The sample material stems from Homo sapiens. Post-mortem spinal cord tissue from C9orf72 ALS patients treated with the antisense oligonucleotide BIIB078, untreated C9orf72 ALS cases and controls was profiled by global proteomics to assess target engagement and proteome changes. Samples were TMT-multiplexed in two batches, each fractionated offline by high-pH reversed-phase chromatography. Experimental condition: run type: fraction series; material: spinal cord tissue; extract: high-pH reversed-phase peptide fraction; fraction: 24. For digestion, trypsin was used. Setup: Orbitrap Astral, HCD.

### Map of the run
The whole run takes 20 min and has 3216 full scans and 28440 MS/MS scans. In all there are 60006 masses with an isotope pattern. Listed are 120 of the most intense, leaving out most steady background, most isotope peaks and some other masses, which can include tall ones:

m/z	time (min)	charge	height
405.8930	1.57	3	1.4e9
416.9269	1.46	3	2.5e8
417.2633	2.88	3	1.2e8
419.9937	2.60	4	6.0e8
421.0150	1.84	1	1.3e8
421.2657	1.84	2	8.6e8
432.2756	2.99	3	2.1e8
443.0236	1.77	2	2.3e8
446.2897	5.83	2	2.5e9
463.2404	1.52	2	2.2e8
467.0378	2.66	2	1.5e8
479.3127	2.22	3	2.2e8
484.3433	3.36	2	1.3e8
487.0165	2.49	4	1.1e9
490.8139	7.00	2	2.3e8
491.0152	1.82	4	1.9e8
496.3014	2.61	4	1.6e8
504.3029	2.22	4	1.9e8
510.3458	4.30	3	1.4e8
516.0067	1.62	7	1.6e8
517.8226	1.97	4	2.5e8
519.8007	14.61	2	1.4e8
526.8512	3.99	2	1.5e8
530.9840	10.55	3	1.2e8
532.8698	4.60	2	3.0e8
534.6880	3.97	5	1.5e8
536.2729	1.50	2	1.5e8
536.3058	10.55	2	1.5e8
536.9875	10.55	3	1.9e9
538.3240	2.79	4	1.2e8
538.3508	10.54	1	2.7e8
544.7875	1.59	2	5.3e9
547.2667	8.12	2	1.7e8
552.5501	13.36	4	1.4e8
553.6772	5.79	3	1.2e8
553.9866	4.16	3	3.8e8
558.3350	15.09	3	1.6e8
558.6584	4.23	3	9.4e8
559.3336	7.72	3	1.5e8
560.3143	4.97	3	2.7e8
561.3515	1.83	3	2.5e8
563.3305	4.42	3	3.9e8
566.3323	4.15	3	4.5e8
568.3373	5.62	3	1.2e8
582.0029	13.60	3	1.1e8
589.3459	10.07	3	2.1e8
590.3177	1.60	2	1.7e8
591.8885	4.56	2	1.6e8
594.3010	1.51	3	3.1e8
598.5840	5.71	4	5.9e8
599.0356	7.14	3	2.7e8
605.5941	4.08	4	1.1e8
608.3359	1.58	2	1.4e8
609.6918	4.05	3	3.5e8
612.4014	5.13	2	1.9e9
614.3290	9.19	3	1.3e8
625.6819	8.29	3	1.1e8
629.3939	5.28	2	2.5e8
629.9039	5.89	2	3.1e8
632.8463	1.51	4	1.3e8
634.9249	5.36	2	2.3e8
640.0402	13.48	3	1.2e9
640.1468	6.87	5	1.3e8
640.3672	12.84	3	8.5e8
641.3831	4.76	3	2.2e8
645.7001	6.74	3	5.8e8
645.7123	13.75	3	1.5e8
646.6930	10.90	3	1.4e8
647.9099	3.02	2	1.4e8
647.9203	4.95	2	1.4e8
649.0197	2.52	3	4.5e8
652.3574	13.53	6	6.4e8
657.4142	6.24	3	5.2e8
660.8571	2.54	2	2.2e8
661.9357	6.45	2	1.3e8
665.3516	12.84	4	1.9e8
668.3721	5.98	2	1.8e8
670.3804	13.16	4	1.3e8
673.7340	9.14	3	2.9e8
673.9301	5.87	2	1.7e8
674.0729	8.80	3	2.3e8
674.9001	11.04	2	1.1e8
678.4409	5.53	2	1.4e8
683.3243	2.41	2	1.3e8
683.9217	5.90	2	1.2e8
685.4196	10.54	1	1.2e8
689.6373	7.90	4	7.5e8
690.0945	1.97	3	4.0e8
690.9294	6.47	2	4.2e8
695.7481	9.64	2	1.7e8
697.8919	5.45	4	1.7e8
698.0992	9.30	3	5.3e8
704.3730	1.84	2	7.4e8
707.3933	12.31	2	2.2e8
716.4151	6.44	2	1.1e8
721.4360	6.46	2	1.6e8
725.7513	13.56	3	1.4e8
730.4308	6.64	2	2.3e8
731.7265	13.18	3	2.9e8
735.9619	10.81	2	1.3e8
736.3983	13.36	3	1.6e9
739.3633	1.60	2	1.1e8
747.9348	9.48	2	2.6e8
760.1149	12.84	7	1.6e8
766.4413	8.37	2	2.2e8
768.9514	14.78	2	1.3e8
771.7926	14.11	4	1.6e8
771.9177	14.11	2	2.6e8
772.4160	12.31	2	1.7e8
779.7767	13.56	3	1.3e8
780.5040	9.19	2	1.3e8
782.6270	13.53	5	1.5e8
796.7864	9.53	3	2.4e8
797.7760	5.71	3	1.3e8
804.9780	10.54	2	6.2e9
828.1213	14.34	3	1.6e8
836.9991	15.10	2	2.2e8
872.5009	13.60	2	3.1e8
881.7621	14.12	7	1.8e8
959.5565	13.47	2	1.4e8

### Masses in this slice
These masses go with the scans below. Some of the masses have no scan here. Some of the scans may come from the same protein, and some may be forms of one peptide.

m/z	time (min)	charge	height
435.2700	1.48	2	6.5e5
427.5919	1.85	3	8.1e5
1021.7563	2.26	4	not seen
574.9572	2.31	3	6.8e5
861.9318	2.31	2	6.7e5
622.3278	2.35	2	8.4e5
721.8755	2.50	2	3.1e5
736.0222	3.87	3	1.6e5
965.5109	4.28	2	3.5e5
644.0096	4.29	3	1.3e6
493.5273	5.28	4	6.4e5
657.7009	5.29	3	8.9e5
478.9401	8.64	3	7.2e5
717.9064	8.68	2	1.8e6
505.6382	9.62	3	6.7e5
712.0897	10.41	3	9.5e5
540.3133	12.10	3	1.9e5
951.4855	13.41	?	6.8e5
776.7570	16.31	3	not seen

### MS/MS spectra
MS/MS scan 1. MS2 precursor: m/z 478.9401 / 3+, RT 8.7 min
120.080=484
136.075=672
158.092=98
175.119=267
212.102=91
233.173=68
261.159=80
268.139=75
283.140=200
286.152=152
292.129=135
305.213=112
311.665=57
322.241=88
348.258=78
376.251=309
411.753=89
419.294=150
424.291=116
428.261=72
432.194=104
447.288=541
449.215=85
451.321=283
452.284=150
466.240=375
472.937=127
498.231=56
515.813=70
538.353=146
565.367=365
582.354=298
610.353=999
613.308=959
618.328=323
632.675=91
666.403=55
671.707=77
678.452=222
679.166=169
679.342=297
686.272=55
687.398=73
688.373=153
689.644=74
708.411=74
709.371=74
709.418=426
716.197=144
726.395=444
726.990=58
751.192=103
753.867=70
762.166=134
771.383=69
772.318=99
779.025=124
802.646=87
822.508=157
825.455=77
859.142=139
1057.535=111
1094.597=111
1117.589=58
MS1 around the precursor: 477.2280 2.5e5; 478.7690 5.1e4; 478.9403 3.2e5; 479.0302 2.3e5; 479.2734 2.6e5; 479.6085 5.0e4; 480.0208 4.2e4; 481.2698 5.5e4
Assigned peaks:
610.353 → b3+
613.308 → y4+
136.075 → imm. Y
447.288 → b2+
120.080 → imm. F
726.395 → y5+
709.418 → b4+
466.240 → y3+
376.251 → b1+
582.354 → a3+
175.119 → y1+
822.508 → b5+
286.152 → y2-NH3+
419.294 → a2+
292.129 → internal YQ
472.937 → precursor-H2O+++
305.213 → tag ion
158.092 → y1-NH3+
449.215 → y3-NH3+
261.159 → internal LF
348.258 → a1+
825.455 → y6+
709.371 → y5-NH3+
Plausible peptides: {"(tmtpro)-AAYVLFYQR": "99%"}

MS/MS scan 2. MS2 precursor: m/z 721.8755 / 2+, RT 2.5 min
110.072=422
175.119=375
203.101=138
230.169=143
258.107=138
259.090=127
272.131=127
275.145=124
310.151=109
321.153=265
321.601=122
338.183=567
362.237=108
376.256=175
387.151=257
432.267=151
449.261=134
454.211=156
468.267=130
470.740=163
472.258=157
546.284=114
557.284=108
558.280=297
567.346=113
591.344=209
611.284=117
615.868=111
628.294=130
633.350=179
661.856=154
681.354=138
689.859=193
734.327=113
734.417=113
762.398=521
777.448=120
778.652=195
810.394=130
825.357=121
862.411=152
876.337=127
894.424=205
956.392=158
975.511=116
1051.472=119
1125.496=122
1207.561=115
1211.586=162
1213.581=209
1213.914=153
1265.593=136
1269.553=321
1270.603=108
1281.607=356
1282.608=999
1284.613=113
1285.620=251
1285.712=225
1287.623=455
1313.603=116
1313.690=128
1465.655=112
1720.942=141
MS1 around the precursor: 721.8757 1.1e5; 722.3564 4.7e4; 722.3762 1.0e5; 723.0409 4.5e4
Assigned peaks:
338.183 → y2+
762.398 → b4+
175.119 → y1+
321.153 → y2-NH3+
633.350 → b3+
376.256 → b1+
681.354 → y5+
810.394 → y6+
Plausible peptides: {"(tmtpro)-AQEEITEYR": "98%"}

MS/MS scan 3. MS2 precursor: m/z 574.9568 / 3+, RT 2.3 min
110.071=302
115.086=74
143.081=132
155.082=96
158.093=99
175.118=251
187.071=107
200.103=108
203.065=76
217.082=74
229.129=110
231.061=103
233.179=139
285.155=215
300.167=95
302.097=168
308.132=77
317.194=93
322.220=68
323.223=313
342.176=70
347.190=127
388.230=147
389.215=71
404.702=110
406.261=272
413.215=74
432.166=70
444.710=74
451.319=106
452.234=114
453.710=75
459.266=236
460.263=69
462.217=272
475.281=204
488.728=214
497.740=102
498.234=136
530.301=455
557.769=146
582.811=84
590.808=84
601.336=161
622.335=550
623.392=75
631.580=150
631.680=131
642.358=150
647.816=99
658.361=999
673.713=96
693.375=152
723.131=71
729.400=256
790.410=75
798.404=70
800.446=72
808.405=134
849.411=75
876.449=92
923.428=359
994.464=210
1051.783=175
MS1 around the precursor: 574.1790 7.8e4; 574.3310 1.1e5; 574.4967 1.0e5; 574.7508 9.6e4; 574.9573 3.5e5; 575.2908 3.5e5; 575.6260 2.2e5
Assigned peaks:
658.361 → y8+
622.335 → b3+
530.301 → y6+
923.428 → b6+
406.261 → b1+
729.400 → y9+
175.118 → y1+
459.266 → y5+
285.155 → internal AAAA
994.464 → b7+
475.281 → b2-H2O+
302.097 → internal ADD
601.336 → y7+
693.375 → b4+
388.230 → y4+
808.405 → b5+
143.081 → internal AA
229.129 → y2-NH3+
200.103 → internal AAG
187.071 → internal AD
231.061 → internal DD
158.093 → y1-NH3+
300.167 → y3-NH3+
317.194 → y3+
203.065 → internal DD-CO
217.082 → internal SE
115.086 → internal AA-CO
800.446 → y10+
Plausible peptides: {"(tmtpro)-TSEADDAAGAAAAAAR": "99%"}

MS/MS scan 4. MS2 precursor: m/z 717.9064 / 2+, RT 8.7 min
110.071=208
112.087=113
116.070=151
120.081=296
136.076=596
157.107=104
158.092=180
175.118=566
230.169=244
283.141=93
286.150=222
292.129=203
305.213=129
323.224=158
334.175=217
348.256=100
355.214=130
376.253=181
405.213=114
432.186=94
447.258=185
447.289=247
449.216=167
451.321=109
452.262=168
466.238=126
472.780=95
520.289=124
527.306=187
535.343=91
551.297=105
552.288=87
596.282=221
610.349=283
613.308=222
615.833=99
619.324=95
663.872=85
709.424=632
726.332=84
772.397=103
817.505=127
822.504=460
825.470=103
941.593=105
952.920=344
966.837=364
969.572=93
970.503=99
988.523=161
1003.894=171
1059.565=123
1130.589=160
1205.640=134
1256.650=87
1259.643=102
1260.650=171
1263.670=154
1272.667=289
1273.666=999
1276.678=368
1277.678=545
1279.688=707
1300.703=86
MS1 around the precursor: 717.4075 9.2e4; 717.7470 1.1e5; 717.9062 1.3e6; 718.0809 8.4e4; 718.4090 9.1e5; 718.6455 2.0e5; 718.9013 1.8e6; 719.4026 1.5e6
Same neutral mass as scan 1, in a different charge state and at about the same time. The peaks in common include that scan's b2+, b3+, b4+, b5+, y1+, y3+, y4+ and y6+.
Assigned peaks:
709.424 → b4+
136.076 → imm. Y
175.118 → y1+
822.504 → b5+
120.081 → imm. F
610.349 → b3+
447.289 → b2+
613.308 → y4+
286.150 → y2-NH3+
596.282 → y4-NH3+
334.175 → internal AYV
447.258 → internal AYVL
376.253 → b1+
158.092 → y1-NH3+
449.216 → y3-NH3+
988.523 → y7+
305.213 → tag ion
466.238 → y3+
1059.565 → y8+
112.087 → imm. R-NH3
157.107 → y1-H2O+
825.470 → y6+
348.256 → a1+
969.572 → b6+
Plausible peptides: {"(tmtpro)-AAYVLFYQR": "99%"}

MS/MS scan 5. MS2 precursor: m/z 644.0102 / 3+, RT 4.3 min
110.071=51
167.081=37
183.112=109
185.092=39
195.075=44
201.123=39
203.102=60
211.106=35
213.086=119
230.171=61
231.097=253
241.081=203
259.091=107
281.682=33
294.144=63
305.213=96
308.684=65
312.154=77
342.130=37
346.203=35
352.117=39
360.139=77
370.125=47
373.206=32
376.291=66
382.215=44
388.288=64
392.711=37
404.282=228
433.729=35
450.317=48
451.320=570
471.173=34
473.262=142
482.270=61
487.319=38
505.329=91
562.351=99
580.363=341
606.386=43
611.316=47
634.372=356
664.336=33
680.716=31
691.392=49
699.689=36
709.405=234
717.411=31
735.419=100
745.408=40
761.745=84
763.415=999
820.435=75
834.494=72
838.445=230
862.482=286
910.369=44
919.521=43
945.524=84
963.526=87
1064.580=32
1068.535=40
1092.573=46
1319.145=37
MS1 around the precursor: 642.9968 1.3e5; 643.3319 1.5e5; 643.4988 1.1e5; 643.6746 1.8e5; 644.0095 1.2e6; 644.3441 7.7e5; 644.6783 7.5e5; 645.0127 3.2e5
Assigned peaks:
763.415 → b4+
451.320 → y1+
634.372 → b3+
580.363 → y2+
862.482 → b5+
231.097 → internal TE
709.405 → y3+
838.445 → y4+
404.282 → b1+
241.081 → internal EE-H2O
213.086 → internal TE-H2O
183.112 → internal VT-H2O
259.091 → internal EE
735.419 → a4+
562.351 → y2-H2O+
305.213 → tag ion
505.329 → b2+
963.526 → b6+
945.524 → b6-H2O+
360.139 → internal TEE
820.435 → y4-H2O+
834.494 → a5+
376.291 → a1+
203.102 → internal TE-CO
691.392 → y3-H2O+
1092.573 → b7+
1068.535 → y6+
745.408 → b4-H2O+
201.123 → internal VT
487.319 → b2-H2O+
342.130 → internal TEE-H2O
346.203 → y3-H2O++
281.682 → y2-H2O++
1064.580 → a7+
Plausible peptides: {"(tmtpro)-VTEEVTEEEEK(tmtpro)": "99%"}

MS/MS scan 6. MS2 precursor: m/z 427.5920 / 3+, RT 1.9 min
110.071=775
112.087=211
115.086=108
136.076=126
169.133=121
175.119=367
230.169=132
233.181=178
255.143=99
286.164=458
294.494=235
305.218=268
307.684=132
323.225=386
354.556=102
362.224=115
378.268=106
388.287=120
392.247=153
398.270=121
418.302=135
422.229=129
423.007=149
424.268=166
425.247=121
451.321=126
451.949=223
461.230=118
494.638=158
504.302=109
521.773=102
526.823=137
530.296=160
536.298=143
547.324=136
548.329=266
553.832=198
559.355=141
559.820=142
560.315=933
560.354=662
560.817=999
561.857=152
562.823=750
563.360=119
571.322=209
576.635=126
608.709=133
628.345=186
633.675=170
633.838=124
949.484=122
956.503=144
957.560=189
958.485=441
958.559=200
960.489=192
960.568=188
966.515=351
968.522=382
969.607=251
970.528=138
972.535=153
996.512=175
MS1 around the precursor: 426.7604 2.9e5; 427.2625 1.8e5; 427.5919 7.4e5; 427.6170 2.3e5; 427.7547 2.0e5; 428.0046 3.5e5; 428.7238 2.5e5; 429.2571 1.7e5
Assigned peaks: -
Plausible peptides: unidentified

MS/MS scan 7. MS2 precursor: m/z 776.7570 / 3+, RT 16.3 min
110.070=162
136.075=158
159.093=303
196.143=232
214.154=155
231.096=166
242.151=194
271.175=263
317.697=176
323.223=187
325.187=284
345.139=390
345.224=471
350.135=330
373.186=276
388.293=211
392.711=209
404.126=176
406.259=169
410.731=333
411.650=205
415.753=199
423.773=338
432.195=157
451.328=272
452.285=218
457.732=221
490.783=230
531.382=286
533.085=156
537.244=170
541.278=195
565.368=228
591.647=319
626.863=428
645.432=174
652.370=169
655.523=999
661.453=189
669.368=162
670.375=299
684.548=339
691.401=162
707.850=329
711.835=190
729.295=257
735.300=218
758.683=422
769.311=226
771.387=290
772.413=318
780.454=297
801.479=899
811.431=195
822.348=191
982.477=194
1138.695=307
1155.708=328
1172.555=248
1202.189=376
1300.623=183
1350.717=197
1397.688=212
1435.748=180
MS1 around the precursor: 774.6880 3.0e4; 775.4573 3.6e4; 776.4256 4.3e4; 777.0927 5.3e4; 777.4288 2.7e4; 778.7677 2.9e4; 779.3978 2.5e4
Assigned peaks:
801.479 → y7+
345.224 → y3+
345.139 → internal TDQ
1155.708 → y10+
1138.695 → y10-NH3+
670.375 → b3+
271.175 → y2-NH3+
1172.555 → b7+
1300.623 → b8+
404.126 → internal DQC(cam)
652.370 → b3-H2O+
406.259 → b1+
136.075 → imm. Y
Plausible peptides: {"(tmtpro)-TYTDQC(cam)VQILTELLGLR via the M+1 peak": "55%", "other": "45%"}

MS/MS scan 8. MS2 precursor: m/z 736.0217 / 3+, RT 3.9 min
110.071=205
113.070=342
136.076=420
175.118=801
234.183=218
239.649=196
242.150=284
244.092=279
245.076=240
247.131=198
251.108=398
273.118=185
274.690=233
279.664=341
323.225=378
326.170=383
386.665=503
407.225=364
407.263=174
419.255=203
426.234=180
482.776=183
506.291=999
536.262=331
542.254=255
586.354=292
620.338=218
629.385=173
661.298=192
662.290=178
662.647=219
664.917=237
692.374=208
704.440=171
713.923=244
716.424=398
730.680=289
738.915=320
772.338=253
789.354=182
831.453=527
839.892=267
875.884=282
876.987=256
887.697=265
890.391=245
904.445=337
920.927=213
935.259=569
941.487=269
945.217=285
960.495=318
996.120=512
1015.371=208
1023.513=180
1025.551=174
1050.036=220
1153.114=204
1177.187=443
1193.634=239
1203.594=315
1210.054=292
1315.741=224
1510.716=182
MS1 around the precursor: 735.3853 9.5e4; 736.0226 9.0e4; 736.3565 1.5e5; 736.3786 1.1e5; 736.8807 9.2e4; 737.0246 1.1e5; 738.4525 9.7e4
Assigned peaks:
506.291 → b2+
175.118 → y1+
831.453 → b5+
386.665 → y6-NH3++
716.424 → b4+
326.170 → internal PLD
960.495 → b6+
1203.594 → b8+
890.391 → y7+
419.255 → b1+
661.298 → y5+
273.118 → y2-NH3+
789.354 → y6+
Plausible peptides: {"(tmtpro)-NSPLDEENLTQENQDR": "99%"}

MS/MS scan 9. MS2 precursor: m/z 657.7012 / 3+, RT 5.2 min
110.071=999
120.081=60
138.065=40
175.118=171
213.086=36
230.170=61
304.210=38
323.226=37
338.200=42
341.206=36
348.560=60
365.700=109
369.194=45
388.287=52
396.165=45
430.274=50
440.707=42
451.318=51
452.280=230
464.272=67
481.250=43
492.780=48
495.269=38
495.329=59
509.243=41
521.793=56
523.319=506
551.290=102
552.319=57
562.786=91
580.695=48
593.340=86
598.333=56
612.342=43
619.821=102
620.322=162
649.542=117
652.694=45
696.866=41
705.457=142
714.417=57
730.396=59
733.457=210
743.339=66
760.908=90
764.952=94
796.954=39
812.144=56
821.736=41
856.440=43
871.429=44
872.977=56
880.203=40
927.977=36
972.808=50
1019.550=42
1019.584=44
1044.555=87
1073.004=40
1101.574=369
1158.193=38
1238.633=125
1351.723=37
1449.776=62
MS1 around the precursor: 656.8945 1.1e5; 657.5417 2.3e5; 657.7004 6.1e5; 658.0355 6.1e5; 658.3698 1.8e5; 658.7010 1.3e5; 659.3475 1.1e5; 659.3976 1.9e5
Assigned peaks:
110.071 → imm. H
523.319 → b2+
1101.574 → y11+
452.280 → b1+
733.457 → b4+
175.118 → y1+
705.457 → a4+
1238.633 → y12+
365.700 → y6++
619.821 → y12++
551.290 → y11++
1044.555 → y10+
593.340 → y5+
464.272 → b6++
120.081 → imm. F
495.329 → a2+
730.396 → y6+
430.274 → y4+
492.780 → b7++
612.342 → b10-H2O++
1351.723 → y13+
Plausible peptides: {"(tmtpro)-FAPLHGGGSLHYALAR": "99%"}

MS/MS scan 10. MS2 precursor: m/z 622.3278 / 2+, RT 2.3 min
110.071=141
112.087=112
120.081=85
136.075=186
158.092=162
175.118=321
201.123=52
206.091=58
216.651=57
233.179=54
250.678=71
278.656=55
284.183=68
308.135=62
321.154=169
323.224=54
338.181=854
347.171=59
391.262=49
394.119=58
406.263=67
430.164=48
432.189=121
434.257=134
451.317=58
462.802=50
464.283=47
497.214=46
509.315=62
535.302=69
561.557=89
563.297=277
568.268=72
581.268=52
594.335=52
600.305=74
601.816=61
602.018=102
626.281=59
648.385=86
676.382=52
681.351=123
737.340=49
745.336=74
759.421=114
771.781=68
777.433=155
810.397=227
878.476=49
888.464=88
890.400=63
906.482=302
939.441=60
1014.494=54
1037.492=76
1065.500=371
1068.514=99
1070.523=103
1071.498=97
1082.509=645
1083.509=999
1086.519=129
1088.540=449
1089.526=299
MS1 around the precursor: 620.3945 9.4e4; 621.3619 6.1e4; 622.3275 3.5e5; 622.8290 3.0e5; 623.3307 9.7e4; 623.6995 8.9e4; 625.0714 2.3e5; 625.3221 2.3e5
Against scan 2, the neutral mass is about 199.10 Da lighter. Shared peaks include that scan's y1+, y2+, y5+ and y6+. Shifted by that mass: that scan's b3+ to 434.257 (b1+ here), b4+ to 563.297 (b2+ here).
Assigned peaks:
338.181 → y2+
175.118 → y1+
906.482 → b5+
563.297 → b2+
810.397 → y6+
136.075 → imm. Y
321.154 → y2-NH3+
158.092 → y1-NH3+
777.433 → b4+
434.257 → b1+
681.351 → y5+
759.421 → b4-H2O+
112.087 → imm. R-NH3
888.464 → b5-H2O+
648.385 → a3+
568.268 → y4+
535.302 → a2+
406.263 → a1+
676.382 → b3+
878.476 → a5+
Plausible peptides: {"(tmtpro)-EEITEYR": "99%"}

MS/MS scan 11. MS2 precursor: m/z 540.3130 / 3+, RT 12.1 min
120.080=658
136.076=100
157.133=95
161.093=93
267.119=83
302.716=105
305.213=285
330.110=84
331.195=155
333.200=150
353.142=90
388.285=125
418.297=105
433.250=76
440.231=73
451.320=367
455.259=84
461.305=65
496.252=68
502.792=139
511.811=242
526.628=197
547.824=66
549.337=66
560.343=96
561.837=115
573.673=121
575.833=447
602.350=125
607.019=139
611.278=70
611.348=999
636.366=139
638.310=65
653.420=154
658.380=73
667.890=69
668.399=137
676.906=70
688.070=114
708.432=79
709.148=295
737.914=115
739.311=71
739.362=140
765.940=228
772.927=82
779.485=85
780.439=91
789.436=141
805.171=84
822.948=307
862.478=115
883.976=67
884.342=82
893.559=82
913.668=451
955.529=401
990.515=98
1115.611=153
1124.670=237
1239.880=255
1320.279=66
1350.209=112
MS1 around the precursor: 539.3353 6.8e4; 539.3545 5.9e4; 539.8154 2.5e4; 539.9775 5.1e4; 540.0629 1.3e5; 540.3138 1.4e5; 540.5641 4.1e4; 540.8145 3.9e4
Assigned peaks: -
Plausible peptides: unassigned

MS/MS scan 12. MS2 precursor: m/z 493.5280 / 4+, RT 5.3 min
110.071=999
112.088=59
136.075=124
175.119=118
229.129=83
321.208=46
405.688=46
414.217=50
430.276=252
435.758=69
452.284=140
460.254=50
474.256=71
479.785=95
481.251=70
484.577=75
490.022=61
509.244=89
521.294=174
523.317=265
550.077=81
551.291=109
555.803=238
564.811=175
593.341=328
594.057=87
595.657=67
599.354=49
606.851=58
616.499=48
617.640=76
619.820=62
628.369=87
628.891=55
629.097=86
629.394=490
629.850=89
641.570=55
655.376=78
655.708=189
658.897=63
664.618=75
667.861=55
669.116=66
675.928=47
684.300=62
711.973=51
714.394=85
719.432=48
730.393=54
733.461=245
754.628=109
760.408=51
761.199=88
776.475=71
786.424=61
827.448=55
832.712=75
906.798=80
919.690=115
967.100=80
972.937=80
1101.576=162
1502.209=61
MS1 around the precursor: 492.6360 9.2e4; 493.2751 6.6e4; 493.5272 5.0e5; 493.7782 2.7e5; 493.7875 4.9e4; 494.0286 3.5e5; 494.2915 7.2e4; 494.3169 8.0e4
The same neutral mass as scan 9, in a different charge state and at about the same time. The peaks in common include that scan's b4+, y1+, y4+, y5+, y6+, y11+, y11++ and y12++.
Assigned peaks:
110.071 → imm. H
593.341 → y5+
523.317 → b2+
430.276 → y4+
733.461 → b4+
555.803 → b9-H2O++
564.811 → b9++
521.294 → b8++
1101.576 → y11+
452.284 → b1+
136.075 → imm. Y
175.119 → y1+
551.291 → y11++
229.129 → y2-NH3+
435.758 → b5++
619.820 → y12++
112.088 → imm. R-NH3
667.861 → y13-NH3++
730.393 → y6+
760.408 → y15++
460.254 → b11+++
Plausible peptides: {"(tmtpro)-FAPLHGGGSLHYALAR": "99%"}

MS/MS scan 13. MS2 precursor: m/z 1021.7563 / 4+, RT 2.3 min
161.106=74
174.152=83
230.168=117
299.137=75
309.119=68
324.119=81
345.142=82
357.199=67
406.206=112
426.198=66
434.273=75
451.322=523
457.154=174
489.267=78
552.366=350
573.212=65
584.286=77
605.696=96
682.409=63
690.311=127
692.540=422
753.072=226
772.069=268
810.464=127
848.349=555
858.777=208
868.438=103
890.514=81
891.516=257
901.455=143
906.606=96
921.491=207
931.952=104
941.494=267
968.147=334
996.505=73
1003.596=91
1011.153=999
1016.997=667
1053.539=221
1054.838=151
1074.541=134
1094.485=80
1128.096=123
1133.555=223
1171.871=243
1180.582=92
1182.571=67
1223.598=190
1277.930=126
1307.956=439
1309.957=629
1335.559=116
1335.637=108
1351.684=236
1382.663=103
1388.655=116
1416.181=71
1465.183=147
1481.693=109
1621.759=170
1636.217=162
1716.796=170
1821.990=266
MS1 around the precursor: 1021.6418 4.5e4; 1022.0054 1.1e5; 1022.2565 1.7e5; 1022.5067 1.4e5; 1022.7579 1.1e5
Assigned peaks:
1011.153 → b19+++
451.322 → y1+
552.366 → y2+
968.147 → b18+++
1351.684 → b16++
1053.539 → y7+
921.491 → y5-H2O+
901.455 → b16+++
810.464 → y4+
1382.663 → y10+
996.505 → y6+
1416.181 → b17++
1182.571 → y8+
Plausible peptides: {"(tmtpro)-EAK(tmtpro)EEEGK(tmtpro)EEEGGEEEEAEGGEEETK(tmtpro)": "90%"}

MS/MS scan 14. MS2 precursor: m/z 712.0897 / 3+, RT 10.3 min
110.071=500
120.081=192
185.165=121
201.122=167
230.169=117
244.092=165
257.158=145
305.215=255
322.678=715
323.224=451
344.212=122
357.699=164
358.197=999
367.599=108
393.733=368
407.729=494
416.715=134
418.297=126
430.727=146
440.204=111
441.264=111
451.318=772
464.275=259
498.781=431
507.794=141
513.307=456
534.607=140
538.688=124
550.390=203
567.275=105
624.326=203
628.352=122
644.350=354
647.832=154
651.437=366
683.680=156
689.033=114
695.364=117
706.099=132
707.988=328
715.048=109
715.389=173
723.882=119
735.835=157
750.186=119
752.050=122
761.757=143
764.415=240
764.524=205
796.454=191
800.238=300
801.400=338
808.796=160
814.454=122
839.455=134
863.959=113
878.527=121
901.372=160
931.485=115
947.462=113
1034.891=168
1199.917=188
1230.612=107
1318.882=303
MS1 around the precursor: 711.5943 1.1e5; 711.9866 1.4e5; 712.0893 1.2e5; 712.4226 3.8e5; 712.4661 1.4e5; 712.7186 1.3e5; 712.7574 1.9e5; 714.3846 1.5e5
Assigned peaks:
358.197 → b4++
451.318 → y1+
322.678 → b3++
110.071 → imm. H
407.729 → b5++
513.307 → b2+
498.781 → b7-H2O++
651.437 → y3+
644.350 → b3+
464.275 → b6++
305.215 → tag ion
764.524 → y4+
550.390 → y2+
796.454 → b5-H2O+
715.389 → b4+
201.122 → internal LS
244.092 → internal QD
257.158 → b2++
507.794 → b7++
706.099 → precursor-H2O+++
814.454 → b5+
628.352 → b9++
Plausible peptides: {"(tmtpro)-AHMAVLSIQDLTVK(tmtpro)": "99%"}

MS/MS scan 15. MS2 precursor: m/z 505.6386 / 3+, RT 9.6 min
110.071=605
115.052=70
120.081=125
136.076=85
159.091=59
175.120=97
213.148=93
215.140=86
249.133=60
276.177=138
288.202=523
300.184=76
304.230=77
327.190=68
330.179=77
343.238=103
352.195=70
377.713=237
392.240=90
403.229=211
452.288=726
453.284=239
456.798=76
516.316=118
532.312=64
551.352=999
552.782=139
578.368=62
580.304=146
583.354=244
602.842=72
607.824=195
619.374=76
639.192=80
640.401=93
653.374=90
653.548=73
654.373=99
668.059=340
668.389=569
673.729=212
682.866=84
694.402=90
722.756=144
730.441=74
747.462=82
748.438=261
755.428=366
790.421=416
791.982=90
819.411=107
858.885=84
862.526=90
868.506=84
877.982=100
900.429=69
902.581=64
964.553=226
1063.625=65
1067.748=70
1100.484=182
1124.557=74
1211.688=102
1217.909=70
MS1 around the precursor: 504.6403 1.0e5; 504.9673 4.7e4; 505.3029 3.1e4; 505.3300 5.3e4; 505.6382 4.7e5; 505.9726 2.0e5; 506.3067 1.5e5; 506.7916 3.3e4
Assigned peaks:
551.352 → b2+
452.288 → b1+
110.071 → imm. H
288.202 → y2+
377.713 → y6++
964.553 → y8+
403.229 → y3+
120.081 → imm. F
516.316 → y4+
175.120 → y1+
653.374 → y5+
862.526 → b5+
352.195 → internal LTH
327.190 → y5++
1063.625 → y9+
532.312 → y9++
Plausible peptides: {"(tmtpro)-FVPLTHLDLR": "99%"}

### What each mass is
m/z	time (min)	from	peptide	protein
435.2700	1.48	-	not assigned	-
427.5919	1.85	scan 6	not assigned	-
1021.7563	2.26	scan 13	(tmtpro)-EAK(tmtpro)EEEGK(tmtpro)EEEGGEEEEAEGGEEETK(tmtpro)	NEFH
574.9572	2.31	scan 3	(tmtpro)-TSEADDAAGAAAAAAR	JMY
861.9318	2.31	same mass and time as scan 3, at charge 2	(tmtpro)-TSEADDAAGAAAAAAR	JMY
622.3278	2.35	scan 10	(tmtpro)-EEITEYR	NEFH
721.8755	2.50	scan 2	(tmtpro)-AQEEITEYR	NEFH
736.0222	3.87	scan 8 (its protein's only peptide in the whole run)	(tmtpro)-NSPLDEENLTQENQDR	SERPINA3 (rests on one peptide)
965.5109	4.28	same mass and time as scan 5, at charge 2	(tmtpro)-VTEEVTEEEEK(tmtpro)	NEFH
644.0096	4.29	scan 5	(tmtpro)-VTEEVTEEEEK(tmtpro)	NEFH
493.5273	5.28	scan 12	(tmtpro)-FAPLHGGGSLHYALAR	NEFH
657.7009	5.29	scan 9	(tmtpro)-FAPLHGGGSLHYALAR	NEFH
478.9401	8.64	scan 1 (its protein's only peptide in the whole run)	(tmtpro)-AAYVLFYQR	USP11 (or a close relative) (rests on one peptide)
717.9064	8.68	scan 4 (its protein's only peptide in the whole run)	(tmtpro)-AAYVLFYQR	USP11 (or a close relative) (rests on one peptide)
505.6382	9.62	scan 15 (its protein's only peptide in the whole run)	(tmtpro)-FVPLTHLDLR	SLITRK5 (or a close relative) (rests on one peptide)
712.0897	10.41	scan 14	(tmtpro)-AHMAVLSIQDLTVK(tmtpro)	JMY
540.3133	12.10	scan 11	not assigned	-
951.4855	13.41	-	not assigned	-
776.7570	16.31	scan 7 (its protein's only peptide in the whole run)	(tmtpro)-TYTDQC(cam)VQILTELLGLR via the M+1 peak (uncertain)	AP4B1, if the peptide is right (rests on one peptide)

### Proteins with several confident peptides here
- Scans 2, 5, 9, 10, 12 and 13: 5 peptides of Neurofilament heavy polypeptide (NEFH, P12036). These scans cover residues 15-30, 314-322 and 466-502 of its 1020 residues.
- Scans 3 and 14: 2 peptides of Junction-mediating and -regulatory protein (JMY, Q8N9B5). These scans cover residues 154-169 and 429-442 of its 988 residues.